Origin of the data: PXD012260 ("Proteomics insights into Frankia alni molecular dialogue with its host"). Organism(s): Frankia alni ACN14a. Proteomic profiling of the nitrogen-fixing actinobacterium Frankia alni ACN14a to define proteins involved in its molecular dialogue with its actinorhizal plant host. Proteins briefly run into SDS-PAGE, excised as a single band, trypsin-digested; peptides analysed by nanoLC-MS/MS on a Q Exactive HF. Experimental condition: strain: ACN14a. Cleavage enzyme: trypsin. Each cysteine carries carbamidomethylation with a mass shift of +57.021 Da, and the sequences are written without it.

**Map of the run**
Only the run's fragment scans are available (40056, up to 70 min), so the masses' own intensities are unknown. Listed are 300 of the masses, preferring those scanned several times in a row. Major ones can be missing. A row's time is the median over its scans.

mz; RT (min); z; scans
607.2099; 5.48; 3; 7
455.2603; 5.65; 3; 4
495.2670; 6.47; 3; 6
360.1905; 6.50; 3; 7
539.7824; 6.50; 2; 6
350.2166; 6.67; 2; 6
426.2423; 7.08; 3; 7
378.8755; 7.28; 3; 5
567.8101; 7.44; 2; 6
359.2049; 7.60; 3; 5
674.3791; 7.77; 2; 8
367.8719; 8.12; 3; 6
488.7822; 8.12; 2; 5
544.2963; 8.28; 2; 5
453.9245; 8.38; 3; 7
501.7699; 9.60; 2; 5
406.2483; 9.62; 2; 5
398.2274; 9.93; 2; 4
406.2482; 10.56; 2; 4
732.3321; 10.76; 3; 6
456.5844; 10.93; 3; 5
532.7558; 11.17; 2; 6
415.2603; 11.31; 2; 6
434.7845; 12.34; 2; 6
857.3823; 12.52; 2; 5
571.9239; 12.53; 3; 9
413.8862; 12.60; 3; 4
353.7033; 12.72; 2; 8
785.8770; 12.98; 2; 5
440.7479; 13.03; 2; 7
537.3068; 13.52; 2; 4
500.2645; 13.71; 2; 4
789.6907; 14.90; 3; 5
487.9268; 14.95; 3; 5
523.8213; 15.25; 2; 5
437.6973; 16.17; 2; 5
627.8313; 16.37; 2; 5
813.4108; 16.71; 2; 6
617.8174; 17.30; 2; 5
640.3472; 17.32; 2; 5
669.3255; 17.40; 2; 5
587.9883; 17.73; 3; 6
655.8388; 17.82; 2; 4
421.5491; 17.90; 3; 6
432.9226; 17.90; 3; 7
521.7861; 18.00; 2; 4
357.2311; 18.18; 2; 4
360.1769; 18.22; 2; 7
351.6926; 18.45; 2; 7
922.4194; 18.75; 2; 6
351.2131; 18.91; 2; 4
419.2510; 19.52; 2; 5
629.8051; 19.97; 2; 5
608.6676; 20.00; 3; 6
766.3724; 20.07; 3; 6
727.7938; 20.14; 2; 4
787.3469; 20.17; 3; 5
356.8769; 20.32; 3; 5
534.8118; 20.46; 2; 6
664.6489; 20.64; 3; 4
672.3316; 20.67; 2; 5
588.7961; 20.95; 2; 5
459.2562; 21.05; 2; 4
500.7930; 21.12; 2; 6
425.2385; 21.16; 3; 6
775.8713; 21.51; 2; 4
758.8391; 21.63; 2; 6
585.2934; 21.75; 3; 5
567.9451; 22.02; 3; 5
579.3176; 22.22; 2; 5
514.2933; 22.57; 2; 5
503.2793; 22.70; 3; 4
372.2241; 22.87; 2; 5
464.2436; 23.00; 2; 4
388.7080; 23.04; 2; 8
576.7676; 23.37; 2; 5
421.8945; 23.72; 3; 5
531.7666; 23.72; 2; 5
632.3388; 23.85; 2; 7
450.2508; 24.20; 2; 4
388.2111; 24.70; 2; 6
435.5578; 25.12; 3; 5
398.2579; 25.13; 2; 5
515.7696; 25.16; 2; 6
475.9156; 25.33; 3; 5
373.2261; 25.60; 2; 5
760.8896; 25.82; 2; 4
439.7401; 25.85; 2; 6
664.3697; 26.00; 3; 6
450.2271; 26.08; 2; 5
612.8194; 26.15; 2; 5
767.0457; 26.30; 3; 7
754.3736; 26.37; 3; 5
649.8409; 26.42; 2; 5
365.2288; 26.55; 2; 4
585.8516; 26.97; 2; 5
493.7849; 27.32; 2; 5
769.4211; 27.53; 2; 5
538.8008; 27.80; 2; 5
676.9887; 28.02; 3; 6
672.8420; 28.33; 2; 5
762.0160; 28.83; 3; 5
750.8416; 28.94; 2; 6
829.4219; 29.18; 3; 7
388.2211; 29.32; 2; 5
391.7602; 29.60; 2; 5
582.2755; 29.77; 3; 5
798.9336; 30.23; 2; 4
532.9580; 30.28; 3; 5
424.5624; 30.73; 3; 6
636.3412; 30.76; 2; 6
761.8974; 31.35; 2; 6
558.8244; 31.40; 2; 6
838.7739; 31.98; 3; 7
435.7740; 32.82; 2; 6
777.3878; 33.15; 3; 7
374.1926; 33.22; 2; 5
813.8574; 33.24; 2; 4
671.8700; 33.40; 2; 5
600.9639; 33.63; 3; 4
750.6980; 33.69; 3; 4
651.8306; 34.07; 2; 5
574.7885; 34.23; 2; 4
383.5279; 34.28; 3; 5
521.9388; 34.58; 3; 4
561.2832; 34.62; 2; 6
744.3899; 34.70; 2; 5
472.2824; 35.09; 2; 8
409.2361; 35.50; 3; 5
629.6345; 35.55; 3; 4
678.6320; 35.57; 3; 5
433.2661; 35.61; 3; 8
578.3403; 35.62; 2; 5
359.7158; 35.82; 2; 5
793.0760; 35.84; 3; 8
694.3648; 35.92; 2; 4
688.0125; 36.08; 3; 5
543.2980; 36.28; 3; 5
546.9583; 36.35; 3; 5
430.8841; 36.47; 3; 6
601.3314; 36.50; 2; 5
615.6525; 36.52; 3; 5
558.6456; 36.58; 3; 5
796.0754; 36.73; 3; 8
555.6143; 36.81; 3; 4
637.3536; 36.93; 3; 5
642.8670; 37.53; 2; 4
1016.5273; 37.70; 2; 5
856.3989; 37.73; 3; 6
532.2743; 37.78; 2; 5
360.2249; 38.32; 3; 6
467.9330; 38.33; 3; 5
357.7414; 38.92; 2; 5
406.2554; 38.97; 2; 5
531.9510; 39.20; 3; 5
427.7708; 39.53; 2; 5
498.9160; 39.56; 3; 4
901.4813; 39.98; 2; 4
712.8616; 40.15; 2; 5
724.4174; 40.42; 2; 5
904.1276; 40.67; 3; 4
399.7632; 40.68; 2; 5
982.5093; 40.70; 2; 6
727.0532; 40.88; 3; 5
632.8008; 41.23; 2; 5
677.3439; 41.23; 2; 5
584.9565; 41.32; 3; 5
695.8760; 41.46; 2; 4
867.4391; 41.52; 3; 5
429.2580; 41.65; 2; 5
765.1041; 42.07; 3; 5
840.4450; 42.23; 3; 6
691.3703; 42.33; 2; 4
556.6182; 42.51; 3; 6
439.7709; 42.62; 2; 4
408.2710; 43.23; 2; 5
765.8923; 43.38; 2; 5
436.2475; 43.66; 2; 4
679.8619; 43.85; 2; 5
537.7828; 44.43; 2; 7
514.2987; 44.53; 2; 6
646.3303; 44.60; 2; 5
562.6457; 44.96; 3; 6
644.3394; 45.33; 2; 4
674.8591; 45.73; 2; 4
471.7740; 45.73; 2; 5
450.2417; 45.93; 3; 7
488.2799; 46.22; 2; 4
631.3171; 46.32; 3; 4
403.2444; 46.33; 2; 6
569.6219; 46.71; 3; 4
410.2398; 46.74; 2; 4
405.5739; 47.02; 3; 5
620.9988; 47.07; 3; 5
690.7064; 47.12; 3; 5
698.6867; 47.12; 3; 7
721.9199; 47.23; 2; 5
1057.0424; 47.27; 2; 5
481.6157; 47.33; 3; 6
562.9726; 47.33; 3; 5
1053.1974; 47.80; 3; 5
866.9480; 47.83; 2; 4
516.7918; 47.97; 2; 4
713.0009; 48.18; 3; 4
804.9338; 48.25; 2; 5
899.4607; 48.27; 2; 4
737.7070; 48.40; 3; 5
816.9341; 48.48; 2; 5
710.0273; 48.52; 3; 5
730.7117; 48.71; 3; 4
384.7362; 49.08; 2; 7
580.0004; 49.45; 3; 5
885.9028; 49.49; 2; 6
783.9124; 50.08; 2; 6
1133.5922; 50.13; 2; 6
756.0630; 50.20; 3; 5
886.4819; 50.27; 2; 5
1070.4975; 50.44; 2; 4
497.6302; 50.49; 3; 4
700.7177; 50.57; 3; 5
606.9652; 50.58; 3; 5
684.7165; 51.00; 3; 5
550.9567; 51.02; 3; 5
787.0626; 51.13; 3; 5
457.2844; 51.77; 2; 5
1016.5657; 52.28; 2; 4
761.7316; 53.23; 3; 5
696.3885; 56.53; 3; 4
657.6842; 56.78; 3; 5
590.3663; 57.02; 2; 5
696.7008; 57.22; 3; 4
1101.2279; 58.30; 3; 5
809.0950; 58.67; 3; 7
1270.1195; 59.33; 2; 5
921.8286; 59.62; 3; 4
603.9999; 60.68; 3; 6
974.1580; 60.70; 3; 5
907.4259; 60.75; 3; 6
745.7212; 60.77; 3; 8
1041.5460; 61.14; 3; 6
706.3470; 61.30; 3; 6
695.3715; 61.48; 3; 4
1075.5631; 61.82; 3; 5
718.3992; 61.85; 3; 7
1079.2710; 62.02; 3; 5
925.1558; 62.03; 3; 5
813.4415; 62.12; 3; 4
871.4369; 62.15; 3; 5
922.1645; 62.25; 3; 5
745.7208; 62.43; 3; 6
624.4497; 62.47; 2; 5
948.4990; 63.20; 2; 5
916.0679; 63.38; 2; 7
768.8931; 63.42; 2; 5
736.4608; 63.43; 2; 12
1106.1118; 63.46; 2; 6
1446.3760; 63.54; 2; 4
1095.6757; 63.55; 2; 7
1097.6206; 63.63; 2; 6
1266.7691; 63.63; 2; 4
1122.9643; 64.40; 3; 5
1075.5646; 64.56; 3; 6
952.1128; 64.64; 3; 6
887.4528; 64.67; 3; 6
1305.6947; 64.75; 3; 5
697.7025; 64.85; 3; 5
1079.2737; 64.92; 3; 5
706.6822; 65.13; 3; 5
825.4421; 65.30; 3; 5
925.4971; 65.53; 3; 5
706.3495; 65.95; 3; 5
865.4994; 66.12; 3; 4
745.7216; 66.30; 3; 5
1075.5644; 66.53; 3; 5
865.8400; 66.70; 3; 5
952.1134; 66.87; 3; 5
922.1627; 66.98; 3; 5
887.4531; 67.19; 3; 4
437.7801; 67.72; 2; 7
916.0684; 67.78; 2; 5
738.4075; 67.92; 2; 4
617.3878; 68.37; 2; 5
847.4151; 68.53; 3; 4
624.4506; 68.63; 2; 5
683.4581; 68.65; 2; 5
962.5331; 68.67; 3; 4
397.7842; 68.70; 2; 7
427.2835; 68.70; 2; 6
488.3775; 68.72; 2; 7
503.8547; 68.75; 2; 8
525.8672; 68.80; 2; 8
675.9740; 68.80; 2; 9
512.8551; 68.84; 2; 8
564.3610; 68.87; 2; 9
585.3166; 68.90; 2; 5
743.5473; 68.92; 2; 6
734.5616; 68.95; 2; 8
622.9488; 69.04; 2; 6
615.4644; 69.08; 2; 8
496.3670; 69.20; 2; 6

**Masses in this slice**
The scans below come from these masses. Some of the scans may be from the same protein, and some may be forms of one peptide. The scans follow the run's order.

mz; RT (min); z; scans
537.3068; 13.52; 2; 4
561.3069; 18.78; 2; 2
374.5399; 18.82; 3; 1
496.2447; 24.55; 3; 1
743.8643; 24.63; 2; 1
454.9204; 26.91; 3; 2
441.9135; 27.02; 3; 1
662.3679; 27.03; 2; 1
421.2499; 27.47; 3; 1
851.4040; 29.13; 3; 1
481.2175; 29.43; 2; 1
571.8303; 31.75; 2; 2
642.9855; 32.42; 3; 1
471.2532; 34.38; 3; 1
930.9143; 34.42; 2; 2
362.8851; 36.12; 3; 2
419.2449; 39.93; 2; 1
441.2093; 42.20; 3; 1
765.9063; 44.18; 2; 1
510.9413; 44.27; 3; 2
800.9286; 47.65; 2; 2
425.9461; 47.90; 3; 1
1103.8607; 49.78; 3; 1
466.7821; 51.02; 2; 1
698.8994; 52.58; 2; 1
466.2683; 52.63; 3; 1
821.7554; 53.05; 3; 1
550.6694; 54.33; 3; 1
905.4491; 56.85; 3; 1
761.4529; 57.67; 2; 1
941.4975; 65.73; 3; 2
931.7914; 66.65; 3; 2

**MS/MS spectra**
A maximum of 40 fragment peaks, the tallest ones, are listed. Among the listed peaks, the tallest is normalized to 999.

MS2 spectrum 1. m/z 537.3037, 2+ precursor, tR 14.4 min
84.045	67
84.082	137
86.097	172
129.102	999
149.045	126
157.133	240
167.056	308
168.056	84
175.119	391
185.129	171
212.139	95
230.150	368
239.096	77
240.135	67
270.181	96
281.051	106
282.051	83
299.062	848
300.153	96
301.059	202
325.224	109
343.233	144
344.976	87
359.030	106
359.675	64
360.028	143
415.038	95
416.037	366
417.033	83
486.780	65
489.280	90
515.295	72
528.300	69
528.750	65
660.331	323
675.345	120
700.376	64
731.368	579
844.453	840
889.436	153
Peptide: TKLAGEEAVR
Match probability: 0.99
Fragment annotation:
ion	m/z
immonium E-H2O	84.05
immonium K-NH3	84.08
immonium L/I	86.10
y1	175.12
b2-H2O	212.14
b2	230.15
EAV internal	300.15
b3-H2O	325.22
b3	343.23
y9++	486.78
prec-H2O++	528.30
y6	660.33
y7	731.37
y8	844.45

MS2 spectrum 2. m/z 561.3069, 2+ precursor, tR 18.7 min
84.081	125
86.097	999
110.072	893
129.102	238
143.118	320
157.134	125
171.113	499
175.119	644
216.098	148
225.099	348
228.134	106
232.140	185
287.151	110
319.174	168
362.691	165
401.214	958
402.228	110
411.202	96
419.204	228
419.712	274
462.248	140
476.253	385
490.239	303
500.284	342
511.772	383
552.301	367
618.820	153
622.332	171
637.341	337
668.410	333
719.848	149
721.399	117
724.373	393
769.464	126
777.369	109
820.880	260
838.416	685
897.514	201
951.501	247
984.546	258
Peptide: VAINSHVPER
Match probability: 0.99
Fragment annotation:
ion	m/z
immonium L/I	86.10
immonium H	110.07
a2	143.12
b2	171.11
y1	175.12
SH internal	225.10
IN internal	228.13
y5++	319.17
y6++	362.69
y3	401.21
y7-NH3++	411.20
y7++	419.71
y8++	476.25
y4	500.28
y9++	511.77
prec-H2O++	552.30
b6	622.33
y5	637.34
b7	721.40
y6	724.37
y7	838.42
y8	951.50

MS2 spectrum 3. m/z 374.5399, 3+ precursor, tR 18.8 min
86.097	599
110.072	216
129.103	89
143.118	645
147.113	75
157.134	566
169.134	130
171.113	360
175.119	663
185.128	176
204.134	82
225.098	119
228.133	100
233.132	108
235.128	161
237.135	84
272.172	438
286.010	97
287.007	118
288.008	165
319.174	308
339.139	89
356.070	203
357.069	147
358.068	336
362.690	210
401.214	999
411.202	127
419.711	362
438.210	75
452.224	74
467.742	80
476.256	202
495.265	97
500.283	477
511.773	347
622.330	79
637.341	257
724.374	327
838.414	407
The same neutral mass as scan 2, in a different charge state and at about the same time. The peaks in common include that scan's y5, y5++, y6, y6++, y7, y7++, y8++ and y9++.
Peptide: VAINSHVPER
Match probability: 0.99
Fragment annotation:
ion	m/z
immonium L/I	86.10
immonium H	110.07
a2	143.12
AI-CO internal	157.13
b2	171.11
y1	175.12
AI internal	185.13
SH internal	225.10
IN internal	228.13
HV internal	237.14
y5++	319.17
NSH internal	339.14
y6++	362.69
y3	401.21
y7-NH3++	411.20
y7++	419.71
NSHV internal	438.21
INSH internal	452.22
y8-NH3++	467.74
y8++	476.26
y4	500.28
y9++	511.77
b6	622.33
y5	637.34
y6	724.37
y7	838.41

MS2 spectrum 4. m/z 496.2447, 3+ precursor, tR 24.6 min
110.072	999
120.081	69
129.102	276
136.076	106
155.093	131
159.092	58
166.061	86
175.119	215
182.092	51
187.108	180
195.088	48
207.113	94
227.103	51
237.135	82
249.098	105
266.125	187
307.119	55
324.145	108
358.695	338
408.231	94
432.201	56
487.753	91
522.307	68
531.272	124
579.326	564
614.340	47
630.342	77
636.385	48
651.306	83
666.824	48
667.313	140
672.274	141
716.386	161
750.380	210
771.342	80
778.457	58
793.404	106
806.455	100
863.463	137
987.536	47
Peptide: HQSFGDVHGAYIR
Match probability: 0.99
Fragment annotation:
ion	m/z
immonium H	110.07
immonium F	120.08
immonium Y	136.08
y1	175.12
HG internal	195.09
VH internal	237.14
b2-NH3	249.10
b2	266.13
y6++	358.70
y7++	408.23
y4	522.31
y5	579.33
y12-NH3++	666.82
b6	672.27
y6	716.39
b7	771.34

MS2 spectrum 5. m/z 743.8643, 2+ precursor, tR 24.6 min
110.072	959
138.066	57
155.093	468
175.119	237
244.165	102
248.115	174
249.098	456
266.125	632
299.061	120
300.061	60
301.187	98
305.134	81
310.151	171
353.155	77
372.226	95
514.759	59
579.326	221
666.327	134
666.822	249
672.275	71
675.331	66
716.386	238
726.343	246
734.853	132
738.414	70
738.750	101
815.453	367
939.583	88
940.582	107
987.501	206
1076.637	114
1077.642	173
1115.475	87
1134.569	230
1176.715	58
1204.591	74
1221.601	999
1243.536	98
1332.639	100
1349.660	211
The same neutral mass as scan 4, at another charge and at about the same time. Recurring here: scan 4's b2, b6, y1, y5 and y6.
Peptide: HQSFGDVHGAYIR
Match probability: 0.99
Fragment annotation:
ion	m/z
immonium H	110.07
y1	175.12
b2-H2O	248.12
b2-NH3	249.10
b2	266.13
b3	353.16
y5	579.33
y12-H2O++	666.33
y12-NH3++	666.82
b6	672.28
y12++	675.33
y6	716.39
prec-H2O++	734.85
y7	815.45
y9	987.50
y10	1134.57
y11	1221.60
y12-NH3	1332.64
y12	1349.66

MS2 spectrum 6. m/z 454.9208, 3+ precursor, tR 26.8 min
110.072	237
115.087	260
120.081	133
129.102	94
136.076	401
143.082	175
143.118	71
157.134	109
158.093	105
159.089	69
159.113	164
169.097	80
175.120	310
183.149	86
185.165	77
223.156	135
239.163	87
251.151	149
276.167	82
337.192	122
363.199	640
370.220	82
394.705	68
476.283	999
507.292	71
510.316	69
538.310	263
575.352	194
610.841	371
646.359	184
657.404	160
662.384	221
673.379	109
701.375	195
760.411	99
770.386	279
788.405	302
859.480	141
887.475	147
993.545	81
Peptide: AAARPAYSVLSTR
Match probability: 0.99
Fragment annotation:
ion	m/z
a2	115.09
immonium Y	136.08
b2	143.08
y1-NH3	158.09
PA internal	169.10
y1	175.12
y2	276.17
y3	363.20
b4	370.22
b8++	394.71
y4	476.28
a6	510.32
b6	538.31
y5	575.35
y11++	610.84
y12++	646.36
y6	662.38
a7	673.38
b7	701.38
a8	760.41
b8	788.41
a9	859.48
b9	887.48
y9	993.55

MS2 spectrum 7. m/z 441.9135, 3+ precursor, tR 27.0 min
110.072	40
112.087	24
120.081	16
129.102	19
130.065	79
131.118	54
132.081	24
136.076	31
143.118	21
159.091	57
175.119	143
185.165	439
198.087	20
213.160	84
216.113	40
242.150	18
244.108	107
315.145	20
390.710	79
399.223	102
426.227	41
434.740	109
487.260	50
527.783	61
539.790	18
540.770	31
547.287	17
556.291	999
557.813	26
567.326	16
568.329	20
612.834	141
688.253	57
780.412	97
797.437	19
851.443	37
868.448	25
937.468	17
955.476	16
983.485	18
Peptide: VIGWAPGRPSQR
Match probability: 0.99
Fragment annotation:
ion	m/z
immonium R-NH3	112.09
immonium W	159.09
y1	175.12
a2	185.17
b2	213.16
GW-CO internal	216.11
GW internal	244.11
GWA internal	315.15
y7-NH3++	390.71
y7++	399.22
y8-NH3++	426.23
y8++	434.74
y4	487.26
y9++	527.78
y10-H2O++	547.29
y10++	556.29
y11++	612.83
y7-NH3	780.41
y7	797.44
y8-NH3	851.44

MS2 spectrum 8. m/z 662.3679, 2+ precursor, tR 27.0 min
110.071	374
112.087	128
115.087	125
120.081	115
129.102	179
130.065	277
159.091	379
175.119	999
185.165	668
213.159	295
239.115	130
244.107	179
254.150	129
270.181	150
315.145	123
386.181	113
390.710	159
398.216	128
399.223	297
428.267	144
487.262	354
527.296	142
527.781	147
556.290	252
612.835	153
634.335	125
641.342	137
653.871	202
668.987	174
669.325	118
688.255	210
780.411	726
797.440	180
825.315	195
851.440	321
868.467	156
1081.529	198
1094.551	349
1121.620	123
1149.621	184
The same neutral mass as scan 7, in a different charge state and at about the same time. The peaks in common include that scan's b2, y1, y4, y7, y7++, y9++, y10++ and y11++.
Peptide: VIGWAPGRPSQR
Match probability: 0.99
Fragment annotation:
ion	m/z
immonium R-NH3	112.09
immonium W	159.09
y1	175.12
a2	185.17
b2	213.16
GW internal	244.11
b3	270.18
GWA internal	315.15
y7-NH3++	390.71
GRPS internal	398.22
y7++	399.22
y4	487.26
b5	527.30
y9++	527.78
y10++	556.29
y11++	612.84
y7-NH3	780.41
y7	797.44
y8-NH3	851.44
y8	868.47
y10-NH3	1094.55
a11	1121.62
b11	1149.62

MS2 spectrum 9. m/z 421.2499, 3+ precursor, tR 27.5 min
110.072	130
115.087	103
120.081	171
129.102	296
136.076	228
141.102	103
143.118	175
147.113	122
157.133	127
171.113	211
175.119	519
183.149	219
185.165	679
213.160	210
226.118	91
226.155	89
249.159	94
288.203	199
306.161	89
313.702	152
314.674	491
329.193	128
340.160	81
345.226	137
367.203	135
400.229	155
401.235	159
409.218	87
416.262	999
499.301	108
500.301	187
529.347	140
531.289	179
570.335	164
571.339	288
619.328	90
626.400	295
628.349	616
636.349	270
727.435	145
Peptide: APKPQNPIAGLR
Match probability: 0.99
Fragment annotation:
ion	m/z
a2	141.10
y1	175.12
y2	288.20
y6++	313.70
PQN internal	340.16
y3	345.23
b7++	367.20
y4	416.26
y5	529.35
b6-NH3	619.33
y6	626.40
b6	636.35

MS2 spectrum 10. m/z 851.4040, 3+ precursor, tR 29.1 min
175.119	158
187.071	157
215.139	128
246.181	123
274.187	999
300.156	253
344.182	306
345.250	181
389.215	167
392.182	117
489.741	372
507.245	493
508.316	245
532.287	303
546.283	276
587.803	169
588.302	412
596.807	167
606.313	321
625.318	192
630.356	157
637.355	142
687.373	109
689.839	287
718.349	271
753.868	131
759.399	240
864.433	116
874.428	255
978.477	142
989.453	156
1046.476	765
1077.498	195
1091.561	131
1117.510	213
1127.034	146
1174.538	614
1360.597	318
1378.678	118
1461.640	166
Peptide: GEIVHRGDNLTGEGAGDDEQIDVR
Match probability: 0.99
Fragment annotation:
ion	m/z
y1	175.12
b2	187.07
LT internal	215.14
y2	274.19
b3	300.16
y3	389.22
b9++	489.74
b10++	546.28
b11-H2O++	587.80
b11++	596.81
b12++	625.32
y5	630.36
b13++	689.84
b14++	718.35
b15++	753.87
y6	759.40
b8	864.43
y7	874.43
b9	978.48
y8	989.45
y9	1046.48
y20++	1077.50
b10	1091.56
y10	1117.51
y21++	1127.03
y11	1174.54
y13	1360.60
b13	1378.68
y14	1461.64

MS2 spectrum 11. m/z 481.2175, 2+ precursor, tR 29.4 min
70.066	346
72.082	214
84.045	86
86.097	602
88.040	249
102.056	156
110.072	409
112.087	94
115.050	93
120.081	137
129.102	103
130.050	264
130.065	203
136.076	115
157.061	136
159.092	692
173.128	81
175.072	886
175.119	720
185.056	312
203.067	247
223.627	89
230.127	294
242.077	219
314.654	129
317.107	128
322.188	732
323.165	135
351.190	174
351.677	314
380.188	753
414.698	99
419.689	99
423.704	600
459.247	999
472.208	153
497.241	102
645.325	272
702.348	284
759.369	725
Peptide: DSGGWHFR
Match probability: 0.99
Fragment annotation:
ion	m/z
a1	88.04
immonium H	110.07
immonium R-NH3	112.09
GG internal	115.05
immonium F	120.08
immonium W	159.09
a2	175.07
y1	175.12
b2-H2O	185.06
b2	203.07
b3-H2O	242.08
y4-NH3++	314.65
b4	317.11
y2	322.19
y4++	323.17
y5++	351.68
y6++	380.19
y7-H2O++	414.70
y7++	423.70
y3	459.25
prec-H2O++	472.21
y4	645.33
y5	702.35
y6	759.37

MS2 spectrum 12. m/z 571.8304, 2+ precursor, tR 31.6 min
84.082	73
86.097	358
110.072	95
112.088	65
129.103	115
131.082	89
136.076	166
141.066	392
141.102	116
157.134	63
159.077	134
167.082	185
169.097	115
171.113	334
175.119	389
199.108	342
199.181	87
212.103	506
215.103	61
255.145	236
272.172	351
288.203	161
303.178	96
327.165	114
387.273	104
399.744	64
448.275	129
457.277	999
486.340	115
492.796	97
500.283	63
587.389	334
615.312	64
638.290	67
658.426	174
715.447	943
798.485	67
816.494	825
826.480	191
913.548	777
Peptide: GTAPTGATVVLR
Match probability: 0.99
Fragment annotation:
ion	m/z
immonium L/I	86.10
immonium R-NH3	112.09
a2	131.08
b2-H2O	141.07
AP-CO internal	141.10
b2	159.08
AP internal	169.10
PT-CO internal	171.11
y1	175.12
PT internal	199.11
b3-H2O	212.10
y2	288.20
b4	327.17
y3	387.27
y8-H2O++	399.74
y9-H2O++	448.28
y9++	457.28
y4	486.34
y10++	492.80
y5	587.39
y6	658.43
y7	715.45
y8-H2O	798.49
y8	816.49
y9	913.55

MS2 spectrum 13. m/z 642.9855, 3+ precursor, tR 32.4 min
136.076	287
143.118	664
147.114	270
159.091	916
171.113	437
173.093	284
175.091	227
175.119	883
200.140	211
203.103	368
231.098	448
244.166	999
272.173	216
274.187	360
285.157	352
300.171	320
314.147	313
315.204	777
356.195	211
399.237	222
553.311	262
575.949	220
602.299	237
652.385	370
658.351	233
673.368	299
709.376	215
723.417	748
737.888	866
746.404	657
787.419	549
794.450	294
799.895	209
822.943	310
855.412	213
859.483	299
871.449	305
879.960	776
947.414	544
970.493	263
Peptide: TEVTHTYDWAAVTHPAK
Match probability: 0.99
Fragment annotation:
ion	m/z
immonium Y	136.08
y1	147.11
immonium W	159.09
y2-H2O	200.14
a2	203.10
b2	231.10
y3	315.20
y5	553.31
y6	652.39
y7	723.42
y8	794.45
b15++	855.41
b8	947.41

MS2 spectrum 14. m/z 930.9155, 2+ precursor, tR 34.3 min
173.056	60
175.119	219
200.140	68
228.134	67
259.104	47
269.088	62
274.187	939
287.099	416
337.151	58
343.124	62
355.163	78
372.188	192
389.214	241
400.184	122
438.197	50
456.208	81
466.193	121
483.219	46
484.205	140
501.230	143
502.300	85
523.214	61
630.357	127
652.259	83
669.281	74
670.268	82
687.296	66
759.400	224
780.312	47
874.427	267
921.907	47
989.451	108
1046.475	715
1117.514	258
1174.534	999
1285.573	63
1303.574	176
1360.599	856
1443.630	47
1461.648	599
Relative to scan 10, this peptide measures about 691.37 Da lighter. Recurring here: that scan's y6, y7, y8, y9, y10, y11, y13 and y14. Shifted by that mass: scan 10's b8 to 173.06 (b2 here), b9 to 287.10 (b3 here), b10 to 400.18 (b4 here), b13 to 687.30 (b7 here).
Peptide: GDNLTGEGAGDDEQIDVR
Match probability: 0.99
Fragment annotation:
ion	m/z
b2	173.06
y1	175.12
NL-CO internal	200.14
NL internal	228.13
a3	259.10
b3-H2O	269.09
y2	274.19
b3	287.10
y3-NH3	372.19
y3	389.21
b4	400.18
b5-H2O	483.22
b5-NH3	484.21
b5	501.23
y4	502.30
y5	630.36
b7-H2O	669.28
b7-NH3	670.27
b7	687.30
y6	759.40
y7	874.43
prec-H2O++	921.91
y8	989.45
y9	1046.48
y10	1117.51
y11	1174.53
y12-H2O	1285.57
y12	1303.57
y13	1360.60
y14-H2O	1443.63
y14	1461.65

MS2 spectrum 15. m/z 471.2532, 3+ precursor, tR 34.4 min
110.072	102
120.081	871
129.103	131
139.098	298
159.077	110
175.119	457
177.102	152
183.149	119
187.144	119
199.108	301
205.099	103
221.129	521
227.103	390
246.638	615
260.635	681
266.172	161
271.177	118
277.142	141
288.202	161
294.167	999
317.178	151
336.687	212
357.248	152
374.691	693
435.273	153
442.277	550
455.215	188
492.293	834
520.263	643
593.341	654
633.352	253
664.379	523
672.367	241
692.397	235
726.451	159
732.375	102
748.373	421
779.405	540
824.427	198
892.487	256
Peptide: RHPELDATGFLR
Match probability: 0.99
Fragment annotation:
ion	m/z
immonium H	110.07
immonium F	120.08
TG internal	159.08
y1	175.12
GF-CO internal	177.10
PE-CO internal	199.11
GF internal	205.10
PE internal	227.10
b4++	260.64
a2	266.17
y2-NH3	271.18
b2-NH3	277.14
y2	288.20
b2	294.17
b5++	317.18
b6++	374.69
y3	435.27
PELD internal	455.22
y4	492.29
b4	520.26
y5	593.34
b5	633.35
y6	664.38
b6	748.37
y7	779.41
y8	892.49

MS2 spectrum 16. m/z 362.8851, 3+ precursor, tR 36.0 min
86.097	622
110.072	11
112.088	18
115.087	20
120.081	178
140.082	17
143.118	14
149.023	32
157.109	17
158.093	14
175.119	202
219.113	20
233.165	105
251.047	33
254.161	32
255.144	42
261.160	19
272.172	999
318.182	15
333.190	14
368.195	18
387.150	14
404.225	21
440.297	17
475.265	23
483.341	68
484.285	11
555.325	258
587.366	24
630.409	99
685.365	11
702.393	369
Peptide: unidentified

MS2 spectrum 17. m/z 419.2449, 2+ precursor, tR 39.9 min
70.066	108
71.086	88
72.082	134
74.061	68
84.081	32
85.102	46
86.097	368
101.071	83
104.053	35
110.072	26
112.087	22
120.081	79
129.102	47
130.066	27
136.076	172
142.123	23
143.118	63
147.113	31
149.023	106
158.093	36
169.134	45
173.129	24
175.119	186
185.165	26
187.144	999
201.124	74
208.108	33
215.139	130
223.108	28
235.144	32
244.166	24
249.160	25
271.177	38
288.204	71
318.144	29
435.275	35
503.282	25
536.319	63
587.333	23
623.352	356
Peptide: TLSTFLR
Match probability: 0.99
Fragment annotation:
ion	m/z
a1	74.06
immonium L/I	86.10
immonium R-NH3	112.09
immonium F	120.08
y1-NH3	158.09
LS-CO internal	173.13
y1	175.12
a2	187.14
LS internal	201.12
b2	215.14
y2-NH3	271.18
y2	288.20
y3	435.28
y4	536.32
y5	623.35

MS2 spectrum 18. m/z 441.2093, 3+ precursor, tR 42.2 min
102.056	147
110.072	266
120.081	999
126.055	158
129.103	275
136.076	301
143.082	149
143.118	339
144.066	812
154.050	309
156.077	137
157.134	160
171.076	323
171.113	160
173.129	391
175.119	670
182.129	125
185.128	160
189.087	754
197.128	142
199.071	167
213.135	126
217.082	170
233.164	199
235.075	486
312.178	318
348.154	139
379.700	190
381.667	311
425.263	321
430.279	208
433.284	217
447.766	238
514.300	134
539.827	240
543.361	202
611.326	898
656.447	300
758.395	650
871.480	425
Peptide: DTSM[Oxidation]LFGELHR
Match probability: 0.90
Fragment annotation:
ion	m/z
immonium E	102.06
immonium H	110.07
immonium F	120.08
y1	175.12
a2	189.09
b2-H2O	199.07
y3++	213.14
b2	217.08
SM[Oxidation] internal	235.08
y2	312.18
y6++	379.70
y3	425.26
y5	611.33
y6	758.40
y7	871.48

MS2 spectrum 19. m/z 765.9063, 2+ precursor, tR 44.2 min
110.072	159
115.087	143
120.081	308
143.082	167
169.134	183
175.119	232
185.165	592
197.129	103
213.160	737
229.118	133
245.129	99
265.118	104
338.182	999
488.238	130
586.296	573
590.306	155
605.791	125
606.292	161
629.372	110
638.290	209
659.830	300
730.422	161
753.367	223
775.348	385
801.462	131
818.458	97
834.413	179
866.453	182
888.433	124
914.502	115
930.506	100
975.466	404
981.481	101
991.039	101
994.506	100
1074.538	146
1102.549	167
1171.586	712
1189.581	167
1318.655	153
Peptide: IVFPVSIHNADYR
Match probability: 0.99
Fragment annotation:
ion	m/z
immonium H	110.07
immonium F	120.08
PV-CO internal	169.13
y1	175.12
a2	185.17
PV internal	197.13
b2	213.16
FP internal	245.13
y2	338.18
y8++	488.24
y10++	586.30
y5	638.29
y11++	659.83
y6	775.35
y7	888.43
y8	975.47
y9	1074.54
y10	1171.59
y11	1318.66
Probable second peptide in the scan: LDLSGDEATGANIVR, 2+, precursor 765.89. Ions: b2 229.12, y6 629.37, y7 730.42, y8 801.46, y9 930.51, y11 1102.55, y12 1189.58

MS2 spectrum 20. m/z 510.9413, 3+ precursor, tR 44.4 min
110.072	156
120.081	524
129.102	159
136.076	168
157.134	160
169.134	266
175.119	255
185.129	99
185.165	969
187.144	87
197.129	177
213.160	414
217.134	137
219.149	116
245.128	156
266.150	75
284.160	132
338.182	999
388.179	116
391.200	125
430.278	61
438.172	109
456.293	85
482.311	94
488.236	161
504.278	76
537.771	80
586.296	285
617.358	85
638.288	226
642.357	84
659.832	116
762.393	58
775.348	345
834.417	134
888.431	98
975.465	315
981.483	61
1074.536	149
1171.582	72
Same neutral mass as scan 19, in a different charge state and at about the same time. The peaks in common include that scan's y6, y7, y8, y8++, y9, y10, y10++ and y11++.
Peptide: IVFPVSIHNADYR
Match probability: 0.99
Fragment annotation:
ion	m/z
immonium H	110.07
immonium F	120.08
immonium Y	136.08
PV-CO internal	169.13
y1	175.12
a2	185.17
PV internal	197.13
b2	213.16
FP-CO internal	217.13
FP internal	245.13
PVS-H2O internal	266.15
PVS internal	284.16
y2	338.18
y6++	388.18
y10+++	391.20
HNAD internal	438.17
y8++	488.24
y9++	537.77
y10++	586.30
y5	638.29
y11++	659.83
y6	775.35
y7	888.43
y8	975.47
y9	1074.54
y10	1171.58

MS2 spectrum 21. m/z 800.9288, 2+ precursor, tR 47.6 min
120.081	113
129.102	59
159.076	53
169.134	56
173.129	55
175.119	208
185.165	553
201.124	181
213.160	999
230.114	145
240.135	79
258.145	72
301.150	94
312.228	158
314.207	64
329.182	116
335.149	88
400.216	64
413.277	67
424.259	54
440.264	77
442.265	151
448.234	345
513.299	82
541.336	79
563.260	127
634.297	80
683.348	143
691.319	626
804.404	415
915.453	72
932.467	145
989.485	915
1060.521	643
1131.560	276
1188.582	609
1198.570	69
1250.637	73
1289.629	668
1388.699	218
Peptide: VLVTGAAGQLGADLCR
Match probability: 0.99
Fragment annotation:
ion	m/z
TG internal	159.08
VT-CO internal	173.13
y1	175.12
a2	185.17
VT internal	201.12
b2	213.16
TGA internal	230.11
VTG-H2O internal	240.14
VTG internal	258.15
TGAA internal	301.15
b3	312.23
LVT internal	314.21
VTGA internal	329.18
y2	335.15
b4	413.28
y3	448.23
b6	541.34
y4	563.26
y5	634.30
y6	691.32
y7	804.40
y8	932.47
y9	989.49
y10	1060.52
y11	1131.56
y12	1188.58
y13	1289.63
y14	1388.70

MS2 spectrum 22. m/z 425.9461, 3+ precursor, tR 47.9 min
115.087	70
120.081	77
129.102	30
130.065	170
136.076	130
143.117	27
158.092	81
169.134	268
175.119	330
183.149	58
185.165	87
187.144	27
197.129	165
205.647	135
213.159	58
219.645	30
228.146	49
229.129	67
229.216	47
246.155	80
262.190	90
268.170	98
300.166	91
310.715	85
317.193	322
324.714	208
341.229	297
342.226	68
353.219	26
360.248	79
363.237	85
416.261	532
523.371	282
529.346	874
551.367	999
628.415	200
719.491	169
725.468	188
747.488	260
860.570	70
Peptide: ARLPLPVLVAAR
Match probability: 0.99
Fragment annotation:
ion	m/z
y1-NH3	158.09
PV-CO internal	169.13
y1	175.12
VL-CO internal	185.17
PV internal	197.13
VL internal	213.16
b4++	219.65
b2	228.15
y2-NH3	229.13
y2	246.16
y3-NH3	300.17
y3	317.19
b6++	324.71
b3	341.23
y7++	363.24
y4	416.26
a5	523.37
y5	529.35
b5	551.37
y6	628.42
a7	719.49
y7	725.47
b7	747.49
b8	860.57

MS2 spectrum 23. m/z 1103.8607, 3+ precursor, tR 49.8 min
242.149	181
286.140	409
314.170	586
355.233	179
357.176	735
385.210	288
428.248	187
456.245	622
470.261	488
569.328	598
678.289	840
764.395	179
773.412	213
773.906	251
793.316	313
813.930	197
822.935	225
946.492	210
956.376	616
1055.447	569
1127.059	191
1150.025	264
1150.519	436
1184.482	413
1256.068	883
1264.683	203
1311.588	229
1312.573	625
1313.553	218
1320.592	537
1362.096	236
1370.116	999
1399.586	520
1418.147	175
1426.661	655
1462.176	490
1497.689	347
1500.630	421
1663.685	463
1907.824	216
Peptide: unknown

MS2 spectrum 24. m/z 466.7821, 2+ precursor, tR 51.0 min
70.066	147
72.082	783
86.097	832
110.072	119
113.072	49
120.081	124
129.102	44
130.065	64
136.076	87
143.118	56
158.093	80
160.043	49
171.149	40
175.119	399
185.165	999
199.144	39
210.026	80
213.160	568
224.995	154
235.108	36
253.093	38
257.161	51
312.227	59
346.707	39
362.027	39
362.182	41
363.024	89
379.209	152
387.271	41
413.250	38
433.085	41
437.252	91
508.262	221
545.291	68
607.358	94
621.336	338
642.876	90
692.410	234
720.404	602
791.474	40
Peptide: LVVLEFGR
Match probability: 0.95
Fragment annotation:
ion	m/z
immonium V	72.08
immonium L/I	86.10
immonium F	120.08
y1-NH3	158.09
VV-CO internal	171.15
y1	175.12
a2	185.17
VV internal	199.14
b2	213.16
b3	312.23
y3-NH3	362.18
y3	379.21
y5	621.34
y6	720.40
Probable second peptide in the scan: LPRPLDVVAYVR, 3+, precursor 466.61. Ions: y3 437.25, y5 607.36, b6 692.41, b7 791.47

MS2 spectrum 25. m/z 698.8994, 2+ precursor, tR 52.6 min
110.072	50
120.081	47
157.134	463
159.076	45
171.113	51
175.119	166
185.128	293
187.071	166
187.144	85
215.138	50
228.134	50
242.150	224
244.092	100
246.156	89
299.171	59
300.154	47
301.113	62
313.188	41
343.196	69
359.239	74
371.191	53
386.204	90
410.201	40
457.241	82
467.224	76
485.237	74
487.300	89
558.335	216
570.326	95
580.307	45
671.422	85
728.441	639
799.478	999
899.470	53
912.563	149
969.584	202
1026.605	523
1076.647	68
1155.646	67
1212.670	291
Peptide: ALGEGGIAGLAQIAR
Match probability: 0.99
Fragment annotation:
ion	m/z
a2	157.13
GE-CO internal	159.08
LG internal	171.11
y1	175.12
b2	185.13
GE internal	187.07
GGI internal	228.13
b3	242.15
GEG internal	244.09
y2	246.16
GGIA internal	299.17
LGE internal	300.15
GEGG internal	301.11
LAQ internal	313.19
a4	343.20
y3	359.24
b4	371.19
b5-H2O	410.20
a6	457.24
b6-H2O	467.22
b6	485.24
y4	487.30
y5	558.34
b7-H2O	580.31
y6	671.42
y7	728.44
y8	799.48
y9	912.56
y10	969.58
y11	1026.61
y12	1155.65
y13	1212.67

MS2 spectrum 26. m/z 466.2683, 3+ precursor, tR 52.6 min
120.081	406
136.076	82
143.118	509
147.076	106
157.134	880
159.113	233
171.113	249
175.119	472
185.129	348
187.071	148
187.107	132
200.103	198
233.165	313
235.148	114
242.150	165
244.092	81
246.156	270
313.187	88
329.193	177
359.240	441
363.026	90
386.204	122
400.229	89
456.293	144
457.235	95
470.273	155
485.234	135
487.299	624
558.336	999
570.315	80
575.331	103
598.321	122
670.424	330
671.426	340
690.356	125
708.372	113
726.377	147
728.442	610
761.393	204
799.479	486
Same neutral mass as scan 25, in a different charge state and at about the same time. The peaks in common include that scan's y1, y2, y3, y4, y5, y6, y7 and y8.
Peptide: ALGEGGIAGLAQIAR
Match probability: 0.99
Fragment annotation:
ion	m/z
LG-CO internal	143.12
a2	157.13
LG internal	171.11
y1	175.12
b2	185.13
GE internal	187.07
AQ internal	200.10
b3	242.15
GEG internal	244.09
y2	246.16
LAQ internal	313.19
y3	359.24
y4-NH3	470.27
b6	485.23
y4	487.30
y5	558.34
b7	598.32
y6	671.43
b9-H2O	708.37
b9	726.38
y7	728.44
y8	799.48

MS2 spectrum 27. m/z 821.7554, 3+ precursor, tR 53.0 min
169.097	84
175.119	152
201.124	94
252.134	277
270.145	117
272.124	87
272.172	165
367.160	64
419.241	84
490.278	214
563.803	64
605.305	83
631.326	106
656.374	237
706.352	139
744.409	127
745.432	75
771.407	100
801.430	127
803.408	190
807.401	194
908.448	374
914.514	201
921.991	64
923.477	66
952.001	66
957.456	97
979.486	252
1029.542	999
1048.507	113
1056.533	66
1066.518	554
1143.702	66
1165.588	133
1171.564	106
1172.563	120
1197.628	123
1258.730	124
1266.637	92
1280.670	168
Peptide: RIMTEIGLDPATVSATTTDAFPR
Match probability: 0.99
Fragment annotation:
ion	m/z
PA internal	169.10
y1	175.12
TV internal	201.12
PAT-H2O internal	252.13
PAT internal	270.15
y2	272.17
y3	419.24
y4	490.28
b10++	563.80
y5	605.31
b5	631.33
y6	706.35
b6	744.41
b7	801.43
y7	807.40
y8	908.45
b8	914.51
y9	979.49
b9	1029.54
y10-H2O	1048.51
y10	1066.52
y11	1165.59
b11	1197.63
y12	1266.64
b12-H2O	1280.67

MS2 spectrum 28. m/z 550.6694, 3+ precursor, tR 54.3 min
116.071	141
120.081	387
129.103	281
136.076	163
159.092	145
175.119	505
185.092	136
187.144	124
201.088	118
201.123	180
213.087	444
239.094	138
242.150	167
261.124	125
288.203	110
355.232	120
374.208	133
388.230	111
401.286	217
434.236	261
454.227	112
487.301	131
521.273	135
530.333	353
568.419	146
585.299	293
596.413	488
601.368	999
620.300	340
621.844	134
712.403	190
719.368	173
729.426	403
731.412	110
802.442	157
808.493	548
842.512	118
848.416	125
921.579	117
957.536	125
Peptide: KILAGLPDLQAEILR
Match probability: 0.99
Fragment annotation:
ion	m/z
y1	175.12
PD-CO internal	185.09
AE internal	201.09
PD internal	213.09
LQ internal	242.15
y2	288.20
ILAG internal	355.23
y3	401.29
PDLQ internal	454.23
y4	530.33
a6	568.42
b6	596.41
y5	601.37
y6-NH3	712.40
y6	729.43
b8	808.49
y7	842.51
b9	921.58
y8	957.54

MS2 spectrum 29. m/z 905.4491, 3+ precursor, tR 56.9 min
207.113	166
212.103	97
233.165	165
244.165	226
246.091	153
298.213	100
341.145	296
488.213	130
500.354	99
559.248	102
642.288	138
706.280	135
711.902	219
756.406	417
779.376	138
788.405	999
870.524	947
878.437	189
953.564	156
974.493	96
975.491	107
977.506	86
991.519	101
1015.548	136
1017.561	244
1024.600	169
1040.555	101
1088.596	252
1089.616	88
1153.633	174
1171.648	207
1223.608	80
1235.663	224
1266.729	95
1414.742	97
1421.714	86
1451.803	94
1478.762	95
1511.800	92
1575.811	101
Peptide: not identified

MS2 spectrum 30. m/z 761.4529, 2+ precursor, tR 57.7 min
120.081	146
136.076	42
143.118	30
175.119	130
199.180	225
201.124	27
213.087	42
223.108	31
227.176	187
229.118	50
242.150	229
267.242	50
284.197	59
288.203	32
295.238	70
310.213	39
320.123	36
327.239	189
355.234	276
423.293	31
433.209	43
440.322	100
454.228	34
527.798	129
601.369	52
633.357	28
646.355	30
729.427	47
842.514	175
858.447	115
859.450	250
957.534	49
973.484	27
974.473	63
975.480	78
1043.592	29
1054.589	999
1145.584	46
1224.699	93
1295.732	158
Against scan 28, this peptide measures about 128.10 Da lighter. Recurring here: that scan's y1, y2, y5, y6, y7 and y8.
Peptide: ILAGLPDLQAEILR
Match probability: 0.99
Fragment annotation:
ion	m/z
y1	175.12
a2	199.18
DL-CO internal	201.12
PD internal	213.09
b2	227.18
DL internal	229.12
LQ internal	242.15
y2	288.20
a4	327.24
b4	355.23
PDLQ internal	454.23
y9++	527.80
y5	601.37
y6	729.43
y7	842.51
y8	957.53
y9	1054.59
y11	1224.70
y12	1295.73

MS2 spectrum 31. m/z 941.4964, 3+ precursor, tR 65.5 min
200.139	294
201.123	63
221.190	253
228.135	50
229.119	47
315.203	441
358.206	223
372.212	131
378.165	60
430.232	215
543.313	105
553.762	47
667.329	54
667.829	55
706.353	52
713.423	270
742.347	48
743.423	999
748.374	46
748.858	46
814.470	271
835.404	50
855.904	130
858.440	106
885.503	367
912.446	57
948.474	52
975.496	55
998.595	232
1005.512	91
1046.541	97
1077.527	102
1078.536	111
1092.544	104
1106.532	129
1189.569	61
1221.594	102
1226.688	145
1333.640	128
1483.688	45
Peptide: none found

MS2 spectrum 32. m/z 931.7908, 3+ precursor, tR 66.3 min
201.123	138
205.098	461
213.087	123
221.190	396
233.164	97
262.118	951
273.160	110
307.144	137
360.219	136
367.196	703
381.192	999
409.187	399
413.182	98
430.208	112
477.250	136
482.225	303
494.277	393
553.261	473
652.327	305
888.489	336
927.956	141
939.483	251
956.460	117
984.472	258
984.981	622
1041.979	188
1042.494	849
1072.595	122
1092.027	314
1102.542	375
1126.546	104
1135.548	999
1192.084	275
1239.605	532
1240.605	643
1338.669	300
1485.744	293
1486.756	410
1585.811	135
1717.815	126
Peptide: no confident match
Seems to contain ions of: GFGFISVDGGGPDVFVHYSSIVADGYK, 3+, precursor 930.79. Ions: b2 205.10, b3 262.12, y3 367.20, b4 409.19, y4 482.23, y5 553.26, y6 652.33, y9 939.48, y10 1102.54, y11 1239.61, y12 1338.67, y13 1485.74

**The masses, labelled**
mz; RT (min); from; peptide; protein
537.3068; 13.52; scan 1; TKLAGEEAVR; dTDP-4-dehydrorhamnose reductase (Q0RRC9)
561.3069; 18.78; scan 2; VAINSHVPER; Uncharacterized protein (Q0RMU9)
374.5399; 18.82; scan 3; VAINSHVPER; Uncharacterized protein (Q0RMU9)
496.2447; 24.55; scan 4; HQSFGDVHGAYIR; terE
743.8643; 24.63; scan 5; HQSFGDVHGAYIR; terE
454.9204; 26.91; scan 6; AAARPAYSVLSTR; dTDP-4-dehydrorhamnose reductase (Q0RRC9)
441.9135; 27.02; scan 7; VIGWAPGRPSQR; Uncharacterized protein (Q0RMU9)
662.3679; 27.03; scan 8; VIGWAPGRPSQR; Uncharacterized protein (Q0RMU9)
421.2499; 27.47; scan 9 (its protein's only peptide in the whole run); APKPQNPIAGLR; Uncharacterized protein (Q0RF22) (rests on one peptide)
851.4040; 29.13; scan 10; GEIVHRGDNLTGEGAGDDEQIDVR; terE
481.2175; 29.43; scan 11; DSGGWHFR; terE
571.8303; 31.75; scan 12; GTAPTGATVVLR; Uncharacterized protein (Q0RMU9)
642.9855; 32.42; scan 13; TEVTHTYDWAAVTHPAK; Uncharacterized protein (Q0RMU9)
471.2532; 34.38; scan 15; RHPELDATGFLR; Uncharacterized protein (Q0RMU9)
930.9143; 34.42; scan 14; GDNLTGEGAGDDEQIDVR; terE
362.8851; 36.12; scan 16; not assigned; -
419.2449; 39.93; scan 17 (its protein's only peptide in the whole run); TLSTFLR; Type II secretion system protein GspF domain-containing protein (Q0RR42) (rests on one peptide)
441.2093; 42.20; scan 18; DTSM[Oxidation]LFGELHR; terE
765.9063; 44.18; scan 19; IVFPVSIHNADYR; terE
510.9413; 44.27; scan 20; IVFPVSIHNADYR; terE
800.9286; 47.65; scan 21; VLVTGAAGQLGADLCR; dTDP-4-dehydrorhamnose reductase (Q0RRC9)
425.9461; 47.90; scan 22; ARLPLPVLVAAR; High-affinity branched-chain amino acid transport protein (ABC superfamily, atp_bind) (Partial match) (Q0RJ42)
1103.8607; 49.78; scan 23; not assigned; -
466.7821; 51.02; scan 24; LVVLEFGR; High-affinity branched-chain amino acid transport protein (ABC superfamily, atp_bind) (Partial match) (Q0RJ42)
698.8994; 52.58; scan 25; ALGEGGIAGLAQIAR; terE
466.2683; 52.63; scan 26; ALGEGGIAGLAQIAR; terE
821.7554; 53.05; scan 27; RIMTEIGLDPATVSATTTDAFPR; dTDP-4-dehydrorhamnose reductase (Q0RRC9)
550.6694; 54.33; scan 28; KILAGLPDLQAEILR; Uncharacterized protein (Q0RMU9)
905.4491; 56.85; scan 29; not assigned; -
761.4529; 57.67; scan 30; ILAGLPDLQAEILR; Uncharacterized protein (Q0RMU9)
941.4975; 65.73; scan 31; not assigned; -
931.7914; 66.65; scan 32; not assigned; -

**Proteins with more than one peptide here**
- Scans 1, 6, 21 and 27: 4 peptides of dTDP-4-dehydrorhamnose reductase (FRAAL1230, Q0RRC9). These scans cover residues 3-18, 142-151 and 237-272 of its 302 residues.
- Scans 2, 3, 7, 8, 12, 13, 15, 28 and 30: 7 peptides of Uncharacterized protein (FRAAL2500, Q0RMU9). These scans cover residues 11-20, 53-67, 83-94, 146-157, 198-209 and 227-243 of its 267 residues.
- Scans 4, 5, 10, 11, 14, 18, 19, 20, 25 and 26: 7 peptides of Tellurium resistance protein (terE, Q0RNC4). These scans cover residues 71-94, 105-130 and 152-185 of its 191 residues.
- Scans 22 and 24: 2 peptides of High-affinity branched-chain amino acid transport protein (ABC superfamily, atp_bind) (Partial match) (FRAAL3828, Q0RJ42). These scans cover residues 734-745 and 1036-1043 of its 1208 residues.